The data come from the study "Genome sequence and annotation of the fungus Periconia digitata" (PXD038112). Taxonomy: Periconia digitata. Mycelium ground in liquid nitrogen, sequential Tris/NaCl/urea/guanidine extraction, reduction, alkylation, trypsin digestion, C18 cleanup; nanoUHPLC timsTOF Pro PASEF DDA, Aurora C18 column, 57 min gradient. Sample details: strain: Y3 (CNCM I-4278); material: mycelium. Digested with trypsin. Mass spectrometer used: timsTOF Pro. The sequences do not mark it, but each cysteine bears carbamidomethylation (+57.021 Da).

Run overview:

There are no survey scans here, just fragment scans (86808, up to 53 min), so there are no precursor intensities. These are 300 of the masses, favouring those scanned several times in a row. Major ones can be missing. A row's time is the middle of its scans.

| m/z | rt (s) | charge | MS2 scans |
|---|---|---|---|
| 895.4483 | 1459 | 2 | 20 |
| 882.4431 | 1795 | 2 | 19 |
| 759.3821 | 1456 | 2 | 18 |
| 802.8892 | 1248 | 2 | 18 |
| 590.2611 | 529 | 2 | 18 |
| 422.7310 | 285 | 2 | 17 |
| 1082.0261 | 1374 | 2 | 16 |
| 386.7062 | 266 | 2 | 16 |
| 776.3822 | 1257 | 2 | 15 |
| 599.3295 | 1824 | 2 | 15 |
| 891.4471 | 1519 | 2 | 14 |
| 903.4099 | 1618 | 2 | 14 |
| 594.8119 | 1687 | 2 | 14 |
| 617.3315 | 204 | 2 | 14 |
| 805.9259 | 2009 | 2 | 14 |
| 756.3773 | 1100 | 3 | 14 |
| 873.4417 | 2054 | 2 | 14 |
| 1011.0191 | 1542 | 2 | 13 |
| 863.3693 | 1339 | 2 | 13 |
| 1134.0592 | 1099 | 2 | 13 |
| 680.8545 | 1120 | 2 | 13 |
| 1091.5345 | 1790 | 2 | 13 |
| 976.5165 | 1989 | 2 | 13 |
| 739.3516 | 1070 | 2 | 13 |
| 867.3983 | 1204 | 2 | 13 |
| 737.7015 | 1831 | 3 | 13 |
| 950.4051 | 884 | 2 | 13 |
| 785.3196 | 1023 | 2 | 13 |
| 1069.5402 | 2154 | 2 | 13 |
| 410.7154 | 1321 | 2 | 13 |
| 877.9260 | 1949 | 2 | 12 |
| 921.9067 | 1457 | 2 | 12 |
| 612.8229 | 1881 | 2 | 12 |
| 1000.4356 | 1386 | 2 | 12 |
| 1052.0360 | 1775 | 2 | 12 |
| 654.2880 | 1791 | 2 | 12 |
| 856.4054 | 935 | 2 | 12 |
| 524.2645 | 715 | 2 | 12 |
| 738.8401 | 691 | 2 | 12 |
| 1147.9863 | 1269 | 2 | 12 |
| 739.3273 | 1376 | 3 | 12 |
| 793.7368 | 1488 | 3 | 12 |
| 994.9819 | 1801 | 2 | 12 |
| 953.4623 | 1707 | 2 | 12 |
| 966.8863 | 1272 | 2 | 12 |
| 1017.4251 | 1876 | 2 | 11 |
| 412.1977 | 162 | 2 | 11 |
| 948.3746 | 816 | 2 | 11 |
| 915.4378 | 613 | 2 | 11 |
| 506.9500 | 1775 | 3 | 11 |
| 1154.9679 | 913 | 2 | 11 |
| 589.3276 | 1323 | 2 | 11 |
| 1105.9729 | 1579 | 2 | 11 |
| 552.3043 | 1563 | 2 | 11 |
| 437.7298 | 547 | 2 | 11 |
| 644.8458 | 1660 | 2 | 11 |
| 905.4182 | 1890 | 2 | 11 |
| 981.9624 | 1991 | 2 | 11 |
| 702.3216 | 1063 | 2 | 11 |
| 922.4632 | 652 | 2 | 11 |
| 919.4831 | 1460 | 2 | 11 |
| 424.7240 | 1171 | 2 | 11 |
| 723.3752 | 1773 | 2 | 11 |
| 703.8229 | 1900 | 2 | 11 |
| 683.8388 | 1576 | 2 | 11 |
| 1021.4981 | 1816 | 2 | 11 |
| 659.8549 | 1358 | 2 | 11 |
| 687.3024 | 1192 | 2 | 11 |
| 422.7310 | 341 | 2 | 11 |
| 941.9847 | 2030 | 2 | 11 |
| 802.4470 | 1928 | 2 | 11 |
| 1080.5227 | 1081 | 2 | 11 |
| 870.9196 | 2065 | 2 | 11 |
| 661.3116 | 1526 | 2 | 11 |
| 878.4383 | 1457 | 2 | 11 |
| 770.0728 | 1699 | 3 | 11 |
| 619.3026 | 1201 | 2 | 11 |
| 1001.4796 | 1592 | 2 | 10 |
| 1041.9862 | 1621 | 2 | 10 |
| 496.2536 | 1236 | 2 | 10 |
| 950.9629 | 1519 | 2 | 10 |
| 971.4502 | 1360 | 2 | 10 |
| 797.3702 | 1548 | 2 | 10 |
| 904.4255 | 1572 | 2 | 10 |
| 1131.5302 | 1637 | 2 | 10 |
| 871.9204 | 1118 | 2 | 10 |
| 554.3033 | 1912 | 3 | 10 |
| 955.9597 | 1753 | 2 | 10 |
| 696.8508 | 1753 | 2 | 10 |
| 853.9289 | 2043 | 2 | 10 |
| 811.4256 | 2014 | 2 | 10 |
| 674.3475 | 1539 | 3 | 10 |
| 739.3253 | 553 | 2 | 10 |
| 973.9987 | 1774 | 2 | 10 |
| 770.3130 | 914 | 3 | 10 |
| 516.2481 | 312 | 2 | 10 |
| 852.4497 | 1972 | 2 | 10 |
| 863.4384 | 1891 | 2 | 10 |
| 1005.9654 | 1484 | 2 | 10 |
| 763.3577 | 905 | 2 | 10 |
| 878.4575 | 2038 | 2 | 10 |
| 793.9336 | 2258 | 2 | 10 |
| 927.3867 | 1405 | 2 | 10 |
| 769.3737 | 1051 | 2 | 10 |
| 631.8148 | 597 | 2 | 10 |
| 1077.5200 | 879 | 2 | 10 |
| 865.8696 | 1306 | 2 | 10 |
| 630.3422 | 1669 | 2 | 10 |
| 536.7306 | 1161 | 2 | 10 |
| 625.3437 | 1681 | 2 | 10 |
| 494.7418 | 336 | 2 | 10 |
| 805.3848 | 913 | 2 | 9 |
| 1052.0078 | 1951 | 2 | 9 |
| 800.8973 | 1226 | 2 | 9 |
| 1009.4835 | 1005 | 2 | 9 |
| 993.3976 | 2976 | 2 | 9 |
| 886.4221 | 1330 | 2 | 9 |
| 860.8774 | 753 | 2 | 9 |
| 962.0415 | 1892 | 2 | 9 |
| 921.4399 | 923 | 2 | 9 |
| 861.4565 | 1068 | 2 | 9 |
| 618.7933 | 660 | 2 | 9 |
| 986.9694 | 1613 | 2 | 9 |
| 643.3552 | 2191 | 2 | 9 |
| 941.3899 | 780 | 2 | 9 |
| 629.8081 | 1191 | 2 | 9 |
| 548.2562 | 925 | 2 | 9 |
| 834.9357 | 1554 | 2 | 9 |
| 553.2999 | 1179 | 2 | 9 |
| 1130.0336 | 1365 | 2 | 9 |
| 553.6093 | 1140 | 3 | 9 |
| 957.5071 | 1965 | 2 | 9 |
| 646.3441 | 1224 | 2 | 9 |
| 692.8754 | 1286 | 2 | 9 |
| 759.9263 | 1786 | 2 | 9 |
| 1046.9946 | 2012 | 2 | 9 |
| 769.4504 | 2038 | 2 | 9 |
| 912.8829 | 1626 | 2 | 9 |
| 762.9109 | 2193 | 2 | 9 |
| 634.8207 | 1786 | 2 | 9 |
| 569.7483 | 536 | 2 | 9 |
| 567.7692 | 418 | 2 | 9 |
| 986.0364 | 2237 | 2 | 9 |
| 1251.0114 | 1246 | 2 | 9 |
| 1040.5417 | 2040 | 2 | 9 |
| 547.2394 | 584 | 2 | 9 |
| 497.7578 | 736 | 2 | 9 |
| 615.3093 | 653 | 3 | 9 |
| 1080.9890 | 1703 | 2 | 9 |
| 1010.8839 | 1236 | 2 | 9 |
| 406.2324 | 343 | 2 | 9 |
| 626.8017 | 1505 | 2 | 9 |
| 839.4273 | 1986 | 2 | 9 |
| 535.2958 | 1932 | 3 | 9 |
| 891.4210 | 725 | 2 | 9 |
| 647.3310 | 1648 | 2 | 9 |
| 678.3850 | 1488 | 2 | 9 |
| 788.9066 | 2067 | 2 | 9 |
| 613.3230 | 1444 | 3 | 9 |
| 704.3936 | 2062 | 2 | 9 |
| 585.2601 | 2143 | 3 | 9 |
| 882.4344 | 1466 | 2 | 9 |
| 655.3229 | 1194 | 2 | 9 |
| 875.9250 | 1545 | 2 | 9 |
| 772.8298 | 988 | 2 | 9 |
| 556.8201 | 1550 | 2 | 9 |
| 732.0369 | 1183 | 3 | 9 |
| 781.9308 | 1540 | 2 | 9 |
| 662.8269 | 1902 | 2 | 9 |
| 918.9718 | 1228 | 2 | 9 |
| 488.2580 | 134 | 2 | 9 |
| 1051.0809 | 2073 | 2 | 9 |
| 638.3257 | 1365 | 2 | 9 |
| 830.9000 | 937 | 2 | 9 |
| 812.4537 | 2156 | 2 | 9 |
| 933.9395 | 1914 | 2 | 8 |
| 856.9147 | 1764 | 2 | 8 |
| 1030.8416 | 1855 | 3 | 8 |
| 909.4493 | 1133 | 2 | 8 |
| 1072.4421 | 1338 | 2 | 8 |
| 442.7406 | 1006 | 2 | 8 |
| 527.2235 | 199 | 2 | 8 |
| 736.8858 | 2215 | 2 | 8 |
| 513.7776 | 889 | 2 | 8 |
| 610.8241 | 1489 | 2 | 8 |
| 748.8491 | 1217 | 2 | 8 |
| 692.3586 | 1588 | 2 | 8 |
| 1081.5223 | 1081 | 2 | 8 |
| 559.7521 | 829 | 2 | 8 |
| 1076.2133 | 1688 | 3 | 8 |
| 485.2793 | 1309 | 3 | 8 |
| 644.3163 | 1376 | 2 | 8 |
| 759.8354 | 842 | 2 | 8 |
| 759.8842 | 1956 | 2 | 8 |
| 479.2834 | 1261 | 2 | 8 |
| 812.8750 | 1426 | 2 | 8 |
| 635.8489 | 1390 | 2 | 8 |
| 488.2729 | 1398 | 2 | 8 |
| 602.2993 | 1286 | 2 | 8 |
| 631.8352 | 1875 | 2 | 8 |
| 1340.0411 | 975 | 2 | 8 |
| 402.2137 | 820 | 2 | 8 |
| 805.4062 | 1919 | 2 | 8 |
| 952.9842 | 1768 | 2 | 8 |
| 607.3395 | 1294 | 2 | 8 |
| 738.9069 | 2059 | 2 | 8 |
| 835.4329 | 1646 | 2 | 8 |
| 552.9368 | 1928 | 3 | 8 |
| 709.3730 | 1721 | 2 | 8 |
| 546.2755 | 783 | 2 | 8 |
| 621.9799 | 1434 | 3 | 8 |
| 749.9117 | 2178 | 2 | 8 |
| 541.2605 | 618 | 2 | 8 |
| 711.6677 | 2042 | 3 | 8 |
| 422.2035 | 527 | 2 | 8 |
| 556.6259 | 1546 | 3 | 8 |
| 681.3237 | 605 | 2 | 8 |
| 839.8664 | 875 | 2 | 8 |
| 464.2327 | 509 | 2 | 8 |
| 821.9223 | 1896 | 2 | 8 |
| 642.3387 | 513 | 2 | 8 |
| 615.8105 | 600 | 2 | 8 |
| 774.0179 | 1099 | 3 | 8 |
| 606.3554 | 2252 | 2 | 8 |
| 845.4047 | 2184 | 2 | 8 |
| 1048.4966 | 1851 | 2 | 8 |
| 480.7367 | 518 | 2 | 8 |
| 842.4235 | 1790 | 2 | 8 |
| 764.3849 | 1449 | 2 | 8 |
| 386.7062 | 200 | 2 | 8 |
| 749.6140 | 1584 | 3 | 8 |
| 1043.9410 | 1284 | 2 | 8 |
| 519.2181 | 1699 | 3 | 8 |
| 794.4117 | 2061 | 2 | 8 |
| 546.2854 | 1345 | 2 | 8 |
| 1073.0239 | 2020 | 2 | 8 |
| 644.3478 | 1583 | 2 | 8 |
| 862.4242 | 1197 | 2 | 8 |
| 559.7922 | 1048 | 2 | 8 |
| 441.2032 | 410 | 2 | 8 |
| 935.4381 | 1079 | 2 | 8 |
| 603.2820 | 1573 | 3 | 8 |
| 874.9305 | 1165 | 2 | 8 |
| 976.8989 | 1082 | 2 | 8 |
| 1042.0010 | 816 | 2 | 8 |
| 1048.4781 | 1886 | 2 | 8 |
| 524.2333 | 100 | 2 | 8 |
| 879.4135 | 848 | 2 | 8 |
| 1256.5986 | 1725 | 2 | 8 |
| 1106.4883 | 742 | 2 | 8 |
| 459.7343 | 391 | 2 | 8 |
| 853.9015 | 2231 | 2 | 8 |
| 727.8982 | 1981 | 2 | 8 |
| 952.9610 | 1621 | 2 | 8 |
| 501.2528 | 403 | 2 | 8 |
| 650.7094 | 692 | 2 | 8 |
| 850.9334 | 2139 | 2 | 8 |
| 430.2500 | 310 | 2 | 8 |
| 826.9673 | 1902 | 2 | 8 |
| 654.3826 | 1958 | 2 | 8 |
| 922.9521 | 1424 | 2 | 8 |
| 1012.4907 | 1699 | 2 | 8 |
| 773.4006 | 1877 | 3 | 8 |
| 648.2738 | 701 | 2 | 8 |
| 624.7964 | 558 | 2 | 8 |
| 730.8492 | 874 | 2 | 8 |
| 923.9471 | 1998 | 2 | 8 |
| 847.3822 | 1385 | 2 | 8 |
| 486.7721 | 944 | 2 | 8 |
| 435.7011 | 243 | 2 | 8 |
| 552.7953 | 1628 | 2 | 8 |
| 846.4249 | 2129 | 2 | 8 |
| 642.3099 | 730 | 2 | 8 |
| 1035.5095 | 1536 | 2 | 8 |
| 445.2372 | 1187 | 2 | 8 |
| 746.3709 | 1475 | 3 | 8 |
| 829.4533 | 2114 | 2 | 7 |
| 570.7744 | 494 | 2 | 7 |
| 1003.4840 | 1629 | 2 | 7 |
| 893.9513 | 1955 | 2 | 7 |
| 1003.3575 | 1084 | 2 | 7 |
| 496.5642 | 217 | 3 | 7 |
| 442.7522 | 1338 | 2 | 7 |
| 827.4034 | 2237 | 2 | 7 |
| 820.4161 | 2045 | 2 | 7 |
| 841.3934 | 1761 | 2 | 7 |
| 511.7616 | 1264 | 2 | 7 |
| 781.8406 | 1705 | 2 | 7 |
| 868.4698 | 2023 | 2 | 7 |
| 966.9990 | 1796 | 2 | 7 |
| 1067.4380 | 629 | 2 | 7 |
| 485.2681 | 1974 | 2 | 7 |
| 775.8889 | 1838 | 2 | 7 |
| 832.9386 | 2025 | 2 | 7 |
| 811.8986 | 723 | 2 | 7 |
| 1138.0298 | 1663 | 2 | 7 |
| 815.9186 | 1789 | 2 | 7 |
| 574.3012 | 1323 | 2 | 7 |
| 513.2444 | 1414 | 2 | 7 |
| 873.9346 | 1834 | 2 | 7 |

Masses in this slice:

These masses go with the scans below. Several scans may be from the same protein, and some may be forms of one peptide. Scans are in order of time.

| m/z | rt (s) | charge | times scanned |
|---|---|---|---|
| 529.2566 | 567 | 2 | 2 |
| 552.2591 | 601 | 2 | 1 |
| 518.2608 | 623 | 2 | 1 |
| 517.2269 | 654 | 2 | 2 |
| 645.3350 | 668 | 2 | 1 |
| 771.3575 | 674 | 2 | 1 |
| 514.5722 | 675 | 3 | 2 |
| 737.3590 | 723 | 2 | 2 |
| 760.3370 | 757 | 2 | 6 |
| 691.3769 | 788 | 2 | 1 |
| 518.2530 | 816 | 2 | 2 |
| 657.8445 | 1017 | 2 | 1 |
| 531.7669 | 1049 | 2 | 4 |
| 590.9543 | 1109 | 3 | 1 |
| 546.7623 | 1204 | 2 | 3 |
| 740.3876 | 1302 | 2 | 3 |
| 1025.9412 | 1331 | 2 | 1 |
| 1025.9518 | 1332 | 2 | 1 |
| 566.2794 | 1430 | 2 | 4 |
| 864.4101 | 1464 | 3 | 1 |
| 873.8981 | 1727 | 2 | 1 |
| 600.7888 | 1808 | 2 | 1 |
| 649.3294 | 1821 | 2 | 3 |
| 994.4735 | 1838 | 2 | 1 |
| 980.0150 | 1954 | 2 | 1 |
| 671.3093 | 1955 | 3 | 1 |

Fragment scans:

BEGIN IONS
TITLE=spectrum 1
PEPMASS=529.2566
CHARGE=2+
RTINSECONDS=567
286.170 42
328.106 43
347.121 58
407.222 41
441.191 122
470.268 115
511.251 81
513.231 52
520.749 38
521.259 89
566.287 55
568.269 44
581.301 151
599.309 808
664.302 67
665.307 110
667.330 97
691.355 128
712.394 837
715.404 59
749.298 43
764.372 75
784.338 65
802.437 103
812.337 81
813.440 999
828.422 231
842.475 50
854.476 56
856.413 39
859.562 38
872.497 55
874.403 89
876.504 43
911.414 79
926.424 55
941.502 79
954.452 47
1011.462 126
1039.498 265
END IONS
Putative peptide: DETIESHVK, near certain, 99%
Annotated peaks: y7(2+) = 407.222 | b4-18 = 441.191 | y4 = 470.268 | precursor-17(2+) = 520.749 | y5-18 = 581.301 | y5 = 599.309 | y6 = 712.394 | a7 = 784.338 | b7 = 812.337 | y7 = 813.440

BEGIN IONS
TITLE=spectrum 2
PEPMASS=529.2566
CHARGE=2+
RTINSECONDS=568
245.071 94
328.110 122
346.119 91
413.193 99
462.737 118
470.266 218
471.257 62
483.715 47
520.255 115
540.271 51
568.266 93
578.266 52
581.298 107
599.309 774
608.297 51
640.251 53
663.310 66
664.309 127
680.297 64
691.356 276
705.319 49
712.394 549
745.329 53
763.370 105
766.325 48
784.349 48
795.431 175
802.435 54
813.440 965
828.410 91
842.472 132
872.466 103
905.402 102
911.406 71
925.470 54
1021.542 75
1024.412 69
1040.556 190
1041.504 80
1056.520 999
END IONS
Same precursor as scan 1 and at about the same time. The peaks in common include that scan's y4, y5, y6 and y7.
Putative peptide: DETIESHVK, near certain, 99%
Annotated peaks: b2 = 245.071 | b3-18 = 328.110 | b3 = 346.119 | y8-18(2+) = 462.737 | y4 = 470.266 | precursor-18(2+) = 520.255 | y5-18 = 581.298 | y5 = 599.309 | y6 = 712.394 | y7-18 = 795.431 | y7 = 813.440 | b8 = 911.406 | y8-17 = 925.470

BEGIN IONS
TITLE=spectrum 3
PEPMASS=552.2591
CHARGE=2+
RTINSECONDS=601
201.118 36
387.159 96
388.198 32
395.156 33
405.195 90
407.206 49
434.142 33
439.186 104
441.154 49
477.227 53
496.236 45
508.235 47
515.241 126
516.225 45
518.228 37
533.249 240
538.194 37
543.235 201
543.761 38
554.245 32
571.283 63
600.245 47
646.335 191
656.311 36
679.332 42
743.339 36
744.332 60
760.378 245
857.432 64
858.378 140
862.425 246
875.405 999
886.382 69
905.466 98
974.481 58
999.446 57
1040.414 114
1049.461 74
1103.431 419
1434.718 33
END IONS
Putative peptide: EVDNLQEEK, near certain, 99%
Annotated peaks: y3 = 405.195 | b4-17 = 441.154 | y4-18 = 515.241 | y4-17 = 516.225 | y4 = 533.249 | b5-17 = 554.245 | y5 = 646.335 | y6 = 760.378 | y7-17 = 858.378 | y7 = 875.405 | y8 = 974.481

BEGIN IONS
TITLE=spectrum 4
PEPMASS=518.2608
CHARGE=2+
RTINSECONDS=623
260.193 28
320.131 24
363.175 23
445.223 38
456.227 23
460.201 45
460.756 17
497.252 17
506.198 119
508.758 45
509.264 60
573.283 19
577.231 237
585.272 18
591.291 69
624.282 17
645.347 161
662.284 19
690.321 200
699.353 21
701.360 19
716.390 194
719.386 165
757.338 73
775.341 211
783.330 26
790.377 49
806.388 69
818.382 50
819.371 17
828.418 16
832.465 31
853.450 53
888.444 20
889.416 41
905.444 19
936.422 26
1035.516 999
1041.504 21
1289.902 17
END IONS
Putative peptide: (-17.03)-QAHADALQAK, near certain, 99%
Annotated peaks: b3 = 320.131 | b5 = 506.198 | precursor-18(2+) = 509.264 | b6 = 577.231 | y6 = 645.347 | b7 = 690.321 | y7 = 716.390 | a8 = 790.377 | b8 = 818.382 | y8 = 853.450 | b9 = 889.416 | precursor = 1035.516

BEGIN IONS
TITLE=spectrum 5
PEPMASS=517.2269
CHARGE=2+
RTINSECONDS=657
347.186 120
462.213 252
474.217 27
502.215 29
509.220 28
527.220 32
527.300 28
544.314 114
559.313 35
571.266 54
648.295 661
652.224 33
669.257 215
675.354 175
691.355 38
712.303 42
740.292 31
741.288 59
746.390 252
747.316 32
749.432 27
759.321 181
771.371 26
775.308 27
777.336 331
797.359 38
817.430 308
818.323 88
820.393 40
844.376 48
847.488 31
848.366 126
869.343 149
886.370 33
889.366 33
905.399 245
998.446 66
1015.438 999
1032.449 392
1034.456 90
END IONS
Putative peptide: QGAEWDAEK, near certain, 99%
Annotated peaks: y3 = 347.186 | y4 = 462.213 | y5 = 648.295 | b6-18 = 669.257 | b7-18 = 740.292 | b7-17 = 741.288 | y6-18 = 759.321 | y6 = 777.336 | y7 = 848.366 | b8-18 = 869.343 | y8 = 905.399

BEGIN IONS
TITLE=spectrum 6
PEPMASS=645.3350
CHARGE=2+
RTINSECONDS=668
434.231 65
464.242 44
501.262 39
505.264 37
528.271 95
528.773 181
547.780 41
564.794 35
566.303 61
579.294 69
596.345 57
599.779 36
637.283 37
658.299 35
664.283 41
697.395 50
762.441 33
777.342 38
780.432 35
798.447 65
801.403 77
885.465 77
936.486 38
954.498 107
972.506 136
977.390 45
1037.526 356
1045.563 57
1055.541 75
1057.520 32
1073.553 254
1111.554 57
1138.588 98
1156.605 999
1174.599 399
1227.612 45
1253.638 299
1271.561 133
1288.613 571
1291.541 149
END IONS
Putative peptide: RPLASATTSSTTP, near certain, 99%
Annotated peaks: b9-18(2+) = 434.231 | b11-18(2+) = 528.271 | b12-17(2+) = 579.294 | b6 = 596.345 | b7 = 697.395 | b8-18 = 780.432 | b8 = 798.447 | b10-18 = 954.498 | b10 = 972.506 | a11 = 1045.563 | b11-18 = 1055.541 | b11 = 1073.553 | b12 = 1174.599

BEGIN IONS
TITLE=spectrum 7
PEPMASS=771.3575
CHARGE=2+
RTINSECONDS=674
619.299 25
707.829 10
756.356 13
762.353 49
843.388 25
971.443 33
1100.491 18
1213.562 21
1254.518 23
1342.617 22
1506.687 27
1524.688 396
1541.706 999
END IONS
Putative peptide: QAELEQSHTDDLR, very likely, 90%
Annotated peaks: y5 = 619.299 | y6 = 756.356 | precursor-18(2+) = 762.353 | y7 = 843.388 | y8 = 971.443 | y9 = 1100.491 | y10 = 1213.562 | b11 = 1254.518 | y11 = 1342.617 | precursor = 1541.706

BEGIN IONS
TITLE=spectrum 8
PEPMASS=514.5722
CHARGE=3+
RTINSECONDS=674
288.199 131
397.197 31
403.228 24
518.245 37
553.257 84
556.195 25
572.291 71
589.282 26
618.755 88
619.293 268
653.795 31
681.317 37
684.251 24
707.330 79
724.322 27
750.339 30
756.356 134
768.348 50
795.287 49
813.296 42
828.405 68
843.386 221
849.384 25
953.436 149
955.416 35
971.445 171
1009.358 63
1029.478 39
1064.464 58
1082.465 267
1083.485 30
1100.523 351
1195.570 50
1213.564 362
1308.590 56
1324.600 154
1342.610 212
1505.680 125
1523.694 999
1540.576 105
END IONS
Same neutral mass as scan 7, in a different charge state and at about the same time. The peaks in common include that scan's y5, y6, y7, y8, y10 and y11.
Putative peptide: QAELEQSHTDDLR, near certain, 99%
Annotated peaks: y2 = 288.199 | y3 = 403.228 | y4 = 518.245 | b5-18 = 553.257 | b11-18(2+) = 618.755 | y5 = 619.293 | b6-18 = 681.317 | y12(2+) = 707.330 | y6 = 756.356 | b7-18 = 768.348 | y7 = 843.386 | y8-18 = 953.436 | y8 = 971.445 | y9-18 = 1082.465 | y9-17 = 1083.485 | y10-18 = 1195.570 | y10 = 1213.564 | y11-18 = 1324.600 | y11 = 1342.610

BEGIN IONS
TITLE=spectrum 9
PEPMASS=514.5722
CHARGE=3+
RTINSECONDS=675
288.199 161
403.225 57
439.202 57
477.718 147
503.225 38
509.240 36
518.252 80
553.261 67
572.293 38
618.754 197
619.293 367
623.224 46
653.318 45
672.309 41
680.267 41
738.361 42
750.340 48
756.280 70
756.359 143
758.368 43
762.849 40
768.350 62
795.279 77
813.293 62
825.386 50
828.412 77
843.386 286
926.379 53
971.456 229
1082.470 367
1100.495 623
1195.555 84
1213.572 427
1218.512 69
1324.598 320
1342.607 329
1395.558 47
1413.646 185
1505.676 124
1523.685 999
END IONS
Same precursor as scan 8 and at about the same time. The peaks in common include scan 8's y3, y4, y5, y6, y7, y8, y10 and y11.
Putative peptide: QAELEQSHTDDLR, near certain, 99%
Annotated peaks: y2 = 288.199 | y3 = 403.225 | y8-17(2+) = 477.718 | y4 = 518.252 | b5-18 = 553.261 | b11-18(2+) = 618.754 | y5 = 619.293 | y6 = 756.359 | b7-18 = 768.350 | y7-18 = 825.386 | y7 = 843.386 | y8 = 971.456 | y9-18 = 1082.470 | y9 = 1100.495 | y10-18 = 1195.555 | y10 = 1213.572 | y11-18 = 1324.598 | y11 = 1342.607 | y12 = 1413.646

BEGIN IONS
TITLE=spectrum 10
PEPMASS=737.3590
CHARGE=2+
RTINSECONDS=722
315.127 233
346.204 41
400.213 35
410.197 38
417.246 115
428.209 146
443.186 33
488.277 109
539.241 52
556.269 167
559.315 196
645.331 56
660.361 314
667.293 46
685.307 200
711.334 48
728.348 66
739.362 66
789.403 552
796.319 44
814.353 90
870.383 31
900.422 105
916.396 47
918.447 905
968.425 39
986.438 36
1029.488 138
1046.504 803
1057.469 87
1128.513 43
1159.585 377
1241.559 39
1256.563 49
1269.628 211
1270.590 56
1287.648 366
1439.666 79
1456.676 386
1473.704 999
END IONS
Putative peptide: GEQLQEETAAAQAK, near certain, 99%
Annotated peaks: b3 = 315.127 | y3 = 346.204 | y4-17 = 400.213 | b4-18 = 410.197 | y4 = 417.246 | b4 = 428.209 | y5 = 488.277 | b5-17 = 539.241 | b5 = 556.269 | y6 = 559.315 | y7 = 660.361 | b6-18 = 667.293 | b6 = 685.307 | precursor-18(2+) = 728.348 | y8 = 789.403 | b7 = 814.353 | y9-18 = 900.422 | y9 = 918.447 | b9-18 = 968.425 | b9 = 986.438 | y10-17 = 1029.488 | y10 = 1046.504 | b10 = 1057.469 | b11 = 1128.513 | y11 = 1159.585 | b12 = 1256.563 | y12-18 = 1269.628 | y12 = 1287.648 | precursor = 1473.704

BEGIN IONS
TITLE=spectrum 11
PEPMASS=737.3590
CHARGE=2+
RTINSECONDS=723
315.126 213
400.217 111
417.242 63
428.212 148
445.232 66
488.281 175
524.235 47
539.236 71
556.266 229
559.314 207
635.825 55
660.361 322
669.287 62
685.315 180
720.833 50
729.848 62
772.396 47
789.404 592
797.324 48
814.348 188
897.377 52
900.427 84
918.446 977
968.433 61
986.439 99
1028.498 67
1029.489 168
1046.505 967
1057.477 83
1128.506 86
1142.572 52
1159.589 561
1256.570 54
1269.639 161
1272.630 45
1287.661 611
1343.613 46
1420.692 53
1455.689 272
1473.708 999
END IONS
The same precursor as scan 10 and at about the same time. The peaks in common include scan 10's y5, y6, y7, y8, y9, y10, y11 and y12.
Putative peptide: GEQLQEETAAAQAK, near certain, 99%
Annotated peaks: b3 = 315.126 | y4-17 = 400.217 | y4 = 417.242 | b4 = 428.212 | y5 = 488.281 | b5-17 = 539.236 | b5 = 556.266 | y6 = 559.314 | y12-17(2+) = 635.825 | y7 = 660.361 | b6 = 685.315 | y8 = 789.404 | b7-17 = 797.324 | b7 = 814.348 | b8-18 = 897.377 | y9-18 = 900.427 | y9 = 918.446 | b9-18 = 968.433 | b9 = 986.439 | y10-18 = 1028.498 | y10-17 = 1029.489 | y10 = 1046.505 | b10 = 1057.477 | b11 = 1128.506 | y11-17 = 1142.572 | y11 = 1159.589 | b12 = 1256.570 | y12-18 = 1269.639 | y12 = 1287.661 | precursor = 1473.708

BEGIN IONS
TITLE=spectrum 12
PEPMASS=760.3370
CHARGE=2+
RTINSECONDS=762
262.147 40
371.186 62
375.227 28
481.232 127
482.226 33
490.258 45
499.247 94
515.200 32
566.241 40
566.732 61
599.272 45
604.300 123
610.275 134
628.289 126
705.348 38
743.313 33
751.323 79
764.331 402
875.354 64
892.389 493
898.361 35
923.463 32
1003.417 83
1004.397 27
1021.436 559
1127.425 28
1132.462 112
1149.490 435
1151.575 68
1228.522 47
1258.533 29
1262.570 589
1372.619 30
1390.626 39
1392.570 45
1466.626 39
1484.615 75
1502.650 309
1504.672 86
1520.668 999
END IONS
Putative peptide: EQLQEQCNDLSR, near certain, 99%
Annotated peaks: y2 = 262.147 | b3 = 371.186 | b4-18 = 481.232 | b4-17 = 482.226 | y4 = 490.258 | b4 = 499.247 | y9-18(2+) = 566.241 | y9-17(2+) = 566.732 | y5 = 604.300 | b5-18 = 610.275 | b5 = 628.289 | y6 = 764.331 | y7-17 = 875.354 | y7 = 892.389 | b7-18 = 898.361 | y8-18 = 1003.417 | y8-17 = 1004.397 | y8 = 1021.436 | b9-18 = 1127.425 | y9-17 = 1132.462 | y9 = 1149.490 | b10 = 1258.533 | y10 = 1262.570 | y11-18 = 1372.619 | y11 = 1390.626

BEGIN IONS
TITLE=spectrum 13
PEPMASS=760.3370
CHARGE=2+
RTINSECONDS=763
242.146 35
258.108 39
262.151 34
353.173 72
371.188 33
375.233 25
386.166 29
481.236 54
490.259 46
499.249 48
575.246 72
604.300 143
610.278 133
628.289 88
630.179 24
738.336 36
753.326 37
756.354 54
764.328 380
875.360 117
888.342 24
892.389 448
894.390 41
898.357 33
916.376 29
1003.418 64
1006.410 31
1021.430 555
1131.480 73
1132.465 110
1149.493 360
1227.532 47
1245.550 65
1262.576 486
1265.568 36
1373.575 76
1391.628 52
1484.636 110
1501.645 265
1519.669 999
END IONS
Same precursor as scan 12 and at about the same time. Recurring here: that scan's y2, y4, y5, y6, y7, y8, y9 and y10.
Putative peptide: EQLQEQCNDLSR, near certain, 99%
Annotated peaks: b2 = 258.108 | y2 = 262.151 | b3-18 = 353.173 | b3 = 371.188 | y3 = 375.233 | QEQ internal = 386.166 | b4-18 = 481.236 | y4 = 490.259 | b4 = 499.249 | y9(2+) = 575.246 | y5 = 604.300 | b5-18 = 610.278 | b5 = 628.289 | b6-18 = 738.336 | b6 = 756.354 | y6 = 764.328 | y7-17 = 875.360 | y7 = 892.389 | b7-18 = 898.357 | b7 = 916.376 | y8-18 = 1003.418 | y8 = 1021.430 | y9-18 = 1131.480 | y9-17 = 1132.465 | y9 = 1149.493 | y10-17 = 1245.550 | y10 = 1262.576 | precursor = 1519.669

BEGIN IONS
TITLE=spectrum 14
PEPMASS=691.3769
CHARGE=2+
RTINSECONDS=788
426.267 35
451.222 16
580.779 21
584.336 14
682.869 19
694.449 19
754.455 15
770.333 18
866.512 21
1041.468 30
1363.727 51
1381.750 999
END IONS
Putative peptide: KPSISAVASAPEPK, toss-up, 45% / something unlisted, toss-up, 55%
Annotated peaks: b4 = 426.267 | b6 = 584.336 | precursor-17(2+) = 682.869 | b8 = 754.455

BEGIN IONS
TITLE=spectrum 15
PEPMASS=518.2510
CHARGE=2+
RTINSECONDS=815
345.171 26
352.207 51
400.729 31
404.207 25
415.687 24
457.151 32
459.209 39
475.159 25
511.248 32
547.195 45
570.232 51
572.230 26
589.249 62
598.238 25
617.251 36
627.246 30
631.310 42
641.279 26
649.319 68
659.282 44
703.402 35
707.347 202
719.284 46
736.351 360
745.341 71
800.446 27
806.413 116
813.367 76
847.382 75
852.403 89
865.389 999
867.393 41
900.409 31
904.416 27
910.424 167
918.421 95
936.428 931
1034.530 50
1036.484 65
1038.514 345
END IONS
Putative peptide: VAESEELMK, near certain, 99%
Annotated peaks: SEEL internal = 459.209 | y5-18 = 631.310 | y5 = 649.319 | y6 = 736.351 | y7-18 = 847.382 | y7 = 865.389 | y8-18 = 918.421 | y8 = 936.428

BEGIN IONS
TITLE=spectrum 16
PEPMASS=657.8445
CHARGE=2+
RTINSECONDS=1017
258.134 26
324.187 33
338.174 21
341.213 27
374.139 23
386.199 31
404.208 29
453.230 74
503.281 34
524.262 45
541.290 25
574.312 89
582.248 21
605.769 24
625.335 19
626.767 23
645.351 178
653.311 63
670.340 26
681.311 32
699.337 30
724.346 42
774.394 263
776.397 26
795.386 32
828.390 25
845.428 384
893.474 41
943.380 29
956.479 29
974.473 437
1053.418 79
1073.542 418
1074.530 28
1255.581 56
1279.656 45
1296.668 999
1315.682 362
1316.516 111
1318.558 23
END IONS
Putative peptide: QLVEAEAAVQEK, near certain, 99%
Annotated peaks: b3-17 = 324.187 | b3 = 341.213 | y3-18 = 386.199 | y3 = 404.208 | b4-17 = 453.230 | y4 = 503.281 | b5-17 = 524.262 | b5 = 541.290 | y5 = 574.312 | y6 = 645.351 | b6-17 = 653.311 | b6 = 670.340 | b7-17 = 724.346 | y7 = 774.394 | b8-17 = 795.386 | y8-17 = 828.390 | y8 = 845.428 | b9-18 = 893.474 | y9-18 = 956.479 | y9 = 974.473 | y10 = 1073.542

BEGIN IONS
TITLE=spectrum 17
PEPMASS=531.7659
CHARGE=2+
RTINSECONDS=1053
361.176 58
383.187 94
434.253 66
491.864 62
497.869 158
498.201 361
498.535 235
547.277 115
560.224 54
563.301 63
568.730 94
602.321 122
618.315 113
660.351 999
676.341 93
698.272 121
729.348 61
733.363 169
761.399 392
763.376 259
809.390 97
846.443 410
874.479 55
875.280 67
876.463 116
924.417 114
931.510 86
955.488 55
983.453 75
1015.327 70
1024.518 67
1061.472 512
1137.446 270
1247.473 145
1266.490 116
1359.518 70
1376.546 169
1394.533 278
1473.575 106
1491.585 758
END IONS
Putative peptide: ADLSTADLEK, likely, 75% / something unlisted, long shot, 25%
Annotated peaks: y6 = 676.341 | y7 = 763.376 | y8 = 876.463

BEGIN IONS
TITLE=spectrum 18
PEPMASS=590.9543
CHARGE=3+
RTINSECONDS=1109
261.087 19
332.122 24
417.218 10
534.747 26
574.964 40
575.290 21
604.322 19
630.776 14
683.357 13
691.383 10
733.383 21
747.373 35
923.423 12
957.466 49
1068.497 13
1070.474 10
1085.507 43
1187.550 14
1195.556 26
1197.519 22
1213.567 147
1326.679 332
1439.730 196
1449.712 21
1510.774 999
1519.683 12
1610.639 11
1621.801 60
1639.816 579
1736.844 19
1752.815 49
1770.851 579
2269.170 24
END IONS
Putative peptide: MEALLQQHSEELQSK, near certain, 99%
Annotated peaks: b2 = 261.087 | b3 = 332.122 | y9-17(2+) = 534.747 | y5 = 604.322 | y13-17(2+) = 747.373 | y8 = 957.466 | y9-17 = 1068.497 | y9 = 1085.507 | y10-18 = 1195.556 | y10 = 1213.567 | y12 = 1439.730 | y13 = 1510.774 | b13-18 = 1519.683 | y14-18 = 1621.801 | y14 = 1639.816 | precursor = 1770.851

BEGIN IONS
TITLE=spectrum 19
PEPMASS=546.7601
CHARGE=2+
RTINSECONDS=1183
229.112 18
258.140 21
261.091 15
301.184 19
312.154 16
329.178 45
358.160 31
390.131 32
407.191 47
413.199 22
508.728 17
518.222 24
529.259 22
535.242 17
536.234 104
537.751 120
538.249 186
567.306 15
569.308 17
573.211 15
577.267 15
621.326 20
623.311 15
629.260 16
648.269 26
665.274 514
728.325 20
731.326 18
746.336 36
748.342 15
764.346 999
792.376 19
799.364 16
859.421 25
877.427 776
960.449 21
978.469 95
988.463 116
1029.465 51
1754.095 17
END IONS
Putative peptide: NTLVEEMEK, near certain, 99%
Annotated peaks: y2-18 = 258.140 | a3 = 301.184 | b3-17 = 312.154 | b3 = 329.178 | VEE internal = 358.160 | EEM internal = 390.131 | y3 = 407.191 | y4-18 = 518.222 | y4 = 536.234 | precursor-18(2+) = 537.751 | precursor-17(2+) = 538.249 | y5 = 665.274 | y6-18 = 746.336 | y6 = 764.346 | b7-18 = 799.364 | y7-18 = 859.421 | y7 = 877.427 | y8-18 = 960.449 | y8 = 978.469

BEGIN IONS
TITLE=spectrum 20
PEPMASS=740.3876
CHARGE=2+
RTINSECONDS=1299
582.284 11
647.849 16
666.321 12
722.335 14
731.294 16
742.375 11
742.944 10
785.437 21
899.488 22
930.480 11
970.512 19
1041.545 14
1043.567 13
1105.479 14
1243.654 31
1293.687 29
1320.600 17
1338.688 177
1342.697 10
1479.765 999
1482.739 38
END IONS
Putative peptide: HVEAIDGLQEQIK, very likely, 90%
Annotated peaks: b7 = 722.335 | y8 = 930.480 | y9 = 1043.567 | y11 = 1243.654 | y12 = 1342.697 | precursor = 1479.765

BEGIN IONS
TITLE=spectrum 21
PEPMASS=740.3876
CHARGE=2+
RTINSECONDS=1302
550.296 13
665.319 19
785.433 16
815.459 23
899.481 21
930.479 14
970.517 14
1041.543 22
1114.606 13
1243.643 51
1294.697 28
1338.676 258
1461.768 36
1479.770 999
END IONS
Putative peptide: HVEAIDGLQEQIK, very likely, 90%
Annotated peaks: b5 = 550.296 | b6 = 665.319 | y7 = 815.459 | y8 = 930.479 | y10 = 1114.606 | y11 = 1243.643 | precursor = 1479.770

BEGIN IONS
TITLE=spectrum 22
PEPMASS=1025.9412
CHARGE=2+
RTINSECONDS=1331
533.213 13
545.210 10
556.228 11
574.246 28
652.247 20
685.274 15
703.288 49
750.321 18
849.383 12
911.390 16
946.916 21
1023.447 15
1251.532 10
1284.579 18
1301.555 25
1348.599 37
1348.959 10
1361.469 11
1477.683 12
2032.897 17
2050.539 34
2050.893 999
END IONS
Putative peptide: SAAASDAEPDLSSVTSGDENK, very likely, 90%
Annotated peaks: y5-17 = 545.210 | b7-18 = 556.228 | b7 = 574.246 | b8-18 = 685.274 | b8 = 703.288 | y7 = 750.321 | y8 = 849.383 | y18(2+) = 911.390 | y19(2+) = 946.916 | y10 = 1023.447 | b14 = 1301.555 | y13 = 1348.599 | y14 = 1477.683 | precursor = 2050.893

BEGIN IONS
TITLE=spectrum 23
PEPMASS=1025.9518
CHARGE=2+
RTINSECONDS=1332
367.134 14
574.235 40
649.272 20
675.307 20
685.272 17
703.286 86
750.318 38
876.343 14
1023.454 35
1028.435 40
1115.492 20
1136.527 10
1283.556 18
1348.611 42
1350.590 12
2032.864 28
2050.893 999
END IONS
The same precursor as scan 22 and at about the same time. Shared peaks include that scan's b7, b8, y7, y10 and y13.
Putative peptide: SAAASDAEPDLSSVTSGDENK, very likely, 90%
Annotated peaks: b7 = 574.235 | y6 = 649.272 | b8-18 = 685.272 | b8 = 703.286 | y7 = 750.318 | y10 = 1023.454 | b11 = 1028.435 | b12 = 1115.492 | y11 = 1136.527 | b14-18 = 1283.556 | y13 = 1348.611 | precursor = 2050.893

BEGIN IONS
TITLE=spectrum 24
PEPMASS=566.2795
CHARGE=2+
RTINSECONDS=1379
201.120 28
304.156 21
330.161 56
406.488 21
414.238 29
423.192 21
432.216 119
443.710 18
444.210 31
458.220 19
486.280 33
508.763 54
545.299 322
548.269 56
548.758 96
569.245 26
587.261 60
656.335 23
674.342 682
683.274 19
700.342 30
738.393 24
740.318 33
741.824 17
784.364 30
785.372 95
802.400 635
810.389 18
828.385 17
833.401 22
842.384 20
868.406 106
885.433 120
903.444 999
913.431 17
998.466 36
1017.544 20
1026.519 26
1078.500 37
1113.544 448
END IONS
Putative peptide: DLTQELQER, near certain, 99%
Annotated peaks: a2 = 201.120 | y2 = 304.156 | b3 = 330.161 | y3 = 432.216 | y7-17(2+) = 443.710 | b4 = 458.220 | y8(2+) = 508.763 | y4 = 545.299 | b5-18 = 569.245 | b5 = 587.261 | y5-18 = 656.335 | y5 = 674.342 | b6 = 700.342 | y6-17 = 785.372 | y6 = 802.400 | b7-18 = 810.389 | y7-18 = 885.433 | y7 = 903.444

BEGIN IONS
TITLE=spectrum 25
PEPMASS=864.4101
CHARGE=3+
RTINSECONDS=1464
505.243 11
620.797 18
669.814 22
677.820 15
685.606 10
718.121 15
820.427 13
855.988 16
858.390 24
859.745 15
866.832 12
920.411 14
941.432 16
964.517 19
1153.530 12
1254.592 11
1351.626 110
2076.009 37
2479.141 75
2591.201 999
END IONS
Putative peptide: LGETDSPRPDTAPTGSQEIDFETK, very likely, 90%
Annotated peaks: y8(2+) = 505.243 | b12(2+) = 620.797 | precursor-18(3+) = 858.390 | b18(2+) = 920.411 | y10 = 1153.530 | y11 = 1254.592 | y12 = 1351.626 | y19 = 2076.009 | precursor = 2591.201

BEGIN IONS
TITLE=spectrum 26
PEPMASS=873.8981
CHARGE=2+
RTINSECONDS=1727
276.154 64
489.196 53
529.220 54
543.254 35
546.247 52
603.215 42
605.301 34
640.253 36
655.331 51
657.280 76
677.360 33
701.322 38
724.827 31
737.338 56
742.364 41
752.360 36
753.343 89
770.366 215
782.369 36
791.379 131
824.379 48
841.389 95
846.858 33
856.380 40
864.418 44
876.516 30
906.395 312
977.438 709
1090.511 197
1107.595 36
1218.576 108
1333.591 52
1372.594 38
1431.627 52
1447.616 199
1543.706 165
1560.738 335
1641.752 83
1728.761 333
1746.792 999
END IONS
Putative peptide: DALNDQLADDATEVEK, near certain, 99%
Annotated peaks: y2 = 276.154 | b5 = 529.220 | y5 = 605.301 | b6-17 = 640.253 | b6 = 657.280 | a7 = 742.364 | b7-18 = 752.360 | b7-17 = 753.343 | b7 = 770.366 | y7 = 791.379 | b8-17 = 824.379 | b8 = 841.389 | y8 = 906.395 | y9 = 977.438 | y10 = 1090.511 | y11 = 1218.576 | y12 = 1333.591 | b13 = 1372.594 | y14-17 = 1543.706 | y14 = 1560.738 | precursor = 1746.792

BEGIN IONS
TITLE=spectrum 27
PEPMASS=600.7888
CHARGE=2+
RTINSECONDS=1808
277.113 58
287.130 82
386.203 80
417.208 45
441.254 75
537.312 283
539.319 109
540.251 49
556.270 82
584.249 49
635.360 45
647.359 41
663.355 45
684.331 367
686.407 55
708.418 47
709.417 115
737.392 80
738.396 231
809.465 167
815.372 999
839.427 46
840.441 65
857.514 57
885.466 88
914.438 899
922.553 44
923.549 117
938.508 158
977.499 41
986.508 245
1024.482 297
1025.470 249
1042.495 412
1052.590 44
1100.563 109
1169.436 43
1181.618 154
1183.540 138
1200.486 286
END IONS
Putative peptide: SAQVMQDFFK, near certain, 99%
Annotated peaks: b3 = 287.130 | b4 = 386.203 | y3 = 441.254 | y4 = 556.270 | y5 = 684.331 | y6 = 815.372 | y7 = 914.438 | y8-18 = 1024.482 | y8-17 = 1025.470 | y8 = 1042.495

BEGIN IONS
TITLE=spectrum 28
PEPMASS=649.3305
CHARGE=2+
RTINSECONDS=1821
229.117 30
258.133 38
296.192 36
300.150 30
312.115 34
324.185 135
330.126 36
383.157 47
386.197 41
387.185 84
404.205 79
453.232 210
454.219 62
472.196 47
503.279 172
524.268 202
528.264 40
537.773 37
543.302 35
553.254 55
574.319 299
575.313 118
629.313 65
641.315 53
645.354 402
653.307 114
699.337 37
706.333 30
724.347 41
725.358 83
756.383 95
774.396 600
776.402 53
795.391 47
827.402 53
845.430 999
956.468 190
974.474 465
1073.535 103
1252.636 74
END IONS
Compared with scan 16, this peptide measures about 17.03 Da lighter. The peaks in common include scan 16's y4, y5, y6, y7, y8, y9 and y10. Moved by the same mass: that scan's b5 to 524.268, b6 to 653.307.
Putative peptide: (-17.03)-QLVEAEAAVQEK, near certain, 99%
Annotated peaks: VE internal = 229.117 | a3 = 296.192 | EAE-18 internal = 312.115 | EAE internal = 330.126 | y3-18 = 386.197 | y3-17 = 387.185 | b4 = 453.232 | y4 = 503.279 | b5 = 524.268 | y10-18(2+) = 528.264 | y5 = 574.319 | y6 = 645.354 | b6 = 653.307 | b7-18 = 706.333 | b7 = 724.347 | y7-18 = 756.383 | y7 = 774.396 | b8 = 795.391 | y8 = 845.430 | y9-18 = 956.468 | y9 = 974.474 | y10 = 1073.535

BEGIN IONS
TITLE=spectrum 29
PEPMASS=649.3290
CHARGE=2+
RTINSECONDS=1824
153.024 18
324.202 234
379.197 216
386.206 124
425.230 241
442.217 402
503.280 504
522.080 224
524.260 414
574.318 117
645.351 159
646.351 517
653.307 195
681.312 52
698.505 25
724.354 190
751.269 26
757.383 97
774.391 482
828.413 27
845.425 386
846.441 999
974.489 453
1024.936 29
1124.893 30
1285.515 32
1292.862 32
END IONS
The same precursor as scan 28 and at about the same time. Recurring here: scan 28's b6, b7, y4, y5, y6, y7, y8 and y9.
Putative peptide: (-17.03)-QLVEAEAAVQEK, near certain, 99%
Annotated peaks: y7-17(2+) = 379.197 | y3-18 = 386.206 | y4 = 503.280 | b5 = 524.260 | y5 = 574.318 | y6 = 645.351 | b6 = 653.307 | b7 = 724.354 | y7-17 = 757.383 | y7 = 774.391 | y8-17 = 828.413 | y8 = 845.425 | y9 = 974.489

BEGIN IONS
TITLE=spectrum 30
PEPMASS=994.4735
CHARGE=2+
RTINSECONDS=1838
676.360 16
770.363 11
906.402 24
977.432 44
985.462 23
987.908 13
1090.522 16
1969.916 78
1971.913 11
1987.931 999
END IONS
Against scan 26, the neutral mass is about 241.15 Da heavier. The peaks in common include that scan's y8, y9 and y10. Moved by the same mass: that scan's b5 to 770.363 (b7 here).
Putative peptide: QLDALNDQLADDATEVEK, very likely, 90%
Annotated peaks: y6 = 676.360 | b7 = 770.363 | y8 = 906.402 | y9 = 977.432 | precursor-18(2+) = 985.462 | y10 = 1090.522 | precursor = 1987.931

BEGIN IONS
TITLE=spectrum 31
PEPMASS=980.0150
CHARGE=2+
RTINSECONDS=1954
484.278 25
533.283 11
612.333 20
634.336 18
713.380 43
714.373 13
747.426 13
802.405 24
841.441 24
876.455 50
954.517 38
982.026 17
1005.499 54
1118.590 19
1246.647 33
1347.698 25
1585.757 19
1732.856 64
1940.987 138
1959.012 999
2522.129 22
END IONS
Putative peptide: LIEQQTQIEELTSEVAK, near certain, 99%
Annotated peaks: b4 = 484.278 | y5 = 533.283 | b5 = 612.333 | y6 = 634.336 | b6 = 713.380 | y7 = 747.426 | y14(2+) = 802.405 | b7 = 841.441 | y8 = 876.455 | b8 = 954.517 | y9 = 1005.499 | y10 = 1118.590 | y11 = 1246.647 | y12 = 1347.698 | y15 = 1732.856 | precursor = 1959.012

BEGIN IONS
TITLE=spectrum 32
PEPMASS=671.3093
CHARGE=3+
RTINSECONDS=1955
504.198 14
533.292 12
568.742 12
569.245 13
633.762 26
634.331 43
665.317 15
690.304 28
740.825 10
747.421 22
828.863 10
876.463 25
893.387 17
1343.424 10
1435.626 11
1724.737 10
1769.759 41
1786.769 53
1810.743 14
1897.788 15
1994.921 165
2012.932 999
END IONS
Putative peptide: LIEQQTQIEELTSEVAK with an iron(III) ion in place of three protons (+52.911 Da) (unlocalised), toss-up, 40% / something unlisted, toss-up, 60%
Annotated peaks: y5 = 533.292 | y6 = 634.331 | precursor-18(3+) = 665.317 | y7 = 747.421 | y14(2+) = 828.863 | y8 = 876.463 | y15(2+) = 893.387

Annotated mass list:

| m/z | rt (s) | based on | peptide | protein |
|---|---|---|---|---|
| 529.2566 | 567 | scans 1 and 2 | DETIESHVK | Uncharacterized protein (A0A9W4XNP3) |
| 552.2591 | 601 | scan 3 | EVDNLQEEK | Uncharacterized protein (A0A9W4XNP3) |
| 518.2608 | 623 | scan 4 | (-17.03)-QAHADALQAK | Uncharacterized protein (A0A9W4XNP3) |
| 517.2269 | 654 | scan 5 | QGAEWDAEK | Uncharacterized protein (A0A9W4XNP3) |
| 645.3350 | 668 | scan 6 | RPLASATTSSTTP | Uncharacterized protein (A0A9W4XNP3) |
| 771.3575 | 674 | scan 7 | QAELEQSHTDDLR | Uncharacterized protein (A0A9W4XNP3) |
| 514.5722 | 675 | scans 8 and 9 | QAELEQSHTDDLR | Uncharacterized protein (A0A9W4XNP3) |
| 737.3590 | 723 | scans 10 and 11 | GEQLQEETAAAQAK | Uncharacterized protein (A0A9W4XNP3) |
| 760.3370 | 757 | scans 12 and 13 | EQLQEQCNDLSR | Uncharacterized protein (A0A9W4XNP3) |
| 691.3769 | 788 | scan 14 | KPSISAVASAPEPK (only a guess) | Uncharacterized protein (A0A9W4XNP3), if the peptide is right |
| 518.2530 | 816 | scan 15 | VAESEELMK | Uncharacterized protein (A0A9W4XNP3) |
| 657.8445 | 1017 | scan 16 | QLVEAEAAVQEK | Uncharacterized protein (A0A9W4XNP3) |
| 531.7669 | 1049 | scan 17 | ADLSTADLEK (uncertain) | Uncharacterized protein (A0A9W4XNP3), if the peptide is right |
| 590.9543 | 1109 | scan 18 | MEALLQQHSEELQSK | Uncharacterized protein (A0A9W4XNP3) |
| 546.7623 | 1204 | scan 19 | NTLVEEMEK | Uncharacterized protein (A0A9W4XNP3) |
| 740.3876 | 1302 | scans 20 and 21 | HVEAIDGLQEQIK | Uncharacterized protein (A0A9W4XNP3) |
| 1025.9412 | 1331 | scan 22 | SAAASDAEPDLSSVTSGDENK | Uncharacterized protein (A0A9W4XNP3) |
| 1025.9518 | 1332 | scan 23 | SAAASDAEPDLSSVTSGDENK | Uncharacterized protein (A0A9W4XNP3) |
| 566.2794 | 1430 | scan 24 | DLTQELQER | Uncharacterized protein (A0A9W4XNP3) |
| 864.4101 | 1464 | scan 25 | LGETDSPRPDTAPTGSQEIDFETK | Uncharacterized protein (A0A9W4XNP3) |
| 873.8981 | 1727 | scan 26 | DALNDQLADDATEVEK | Uncharacterized protein (A0A9W4XNP3) |
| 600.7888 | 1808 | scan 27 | SAQVMQDFFK | Uncharacterized protein (A0A9W4XNP3) |
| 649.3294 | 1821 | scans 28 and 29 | (-17.03)-QLVEAEAAVQEK | Uncharacterized protein (A0A9W4XNP3) |
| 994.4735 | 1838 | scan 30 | QLDALNDQLADDATEVEK | Uncharacterized protein (A0A9W4XNP3) |
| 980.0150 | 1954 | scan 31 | LIEQQTQIEELTSEVAK | Uncharacterized protein (A0A9W4XNP3) |
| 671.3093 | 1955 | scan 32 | LIEQQTQIEELTSEVAK plus an iron(III) ion in place of three protons (+52.911 Da), site not determined (only a guess) | Uncharacterized protein (A0A9W4XNP3), if the peptide is right |

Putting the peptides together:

- Scans 1, 2, 3, 4, 5, 6, 7, 8, 9, 10, 11, 12, 13, 15, 16, 18, 19, 20, 21, 22, 23, 24, 25, 26, 27, 28, 29, 30 and 31: 20 peptides of Uncharacterized protein (PDIGIT_LOCUS4824, A0A9W4XNP3). These scans cover residues 216-236, 273-285, 385-408, 411-420, 426-446, 452-463, 482-490, 503-516, 541-549, 552-568, 601-613, 669-692, 699-707, 751-763 and 788-824 of its 1828 residues. Scans 14, 17 and 32 may belong here too.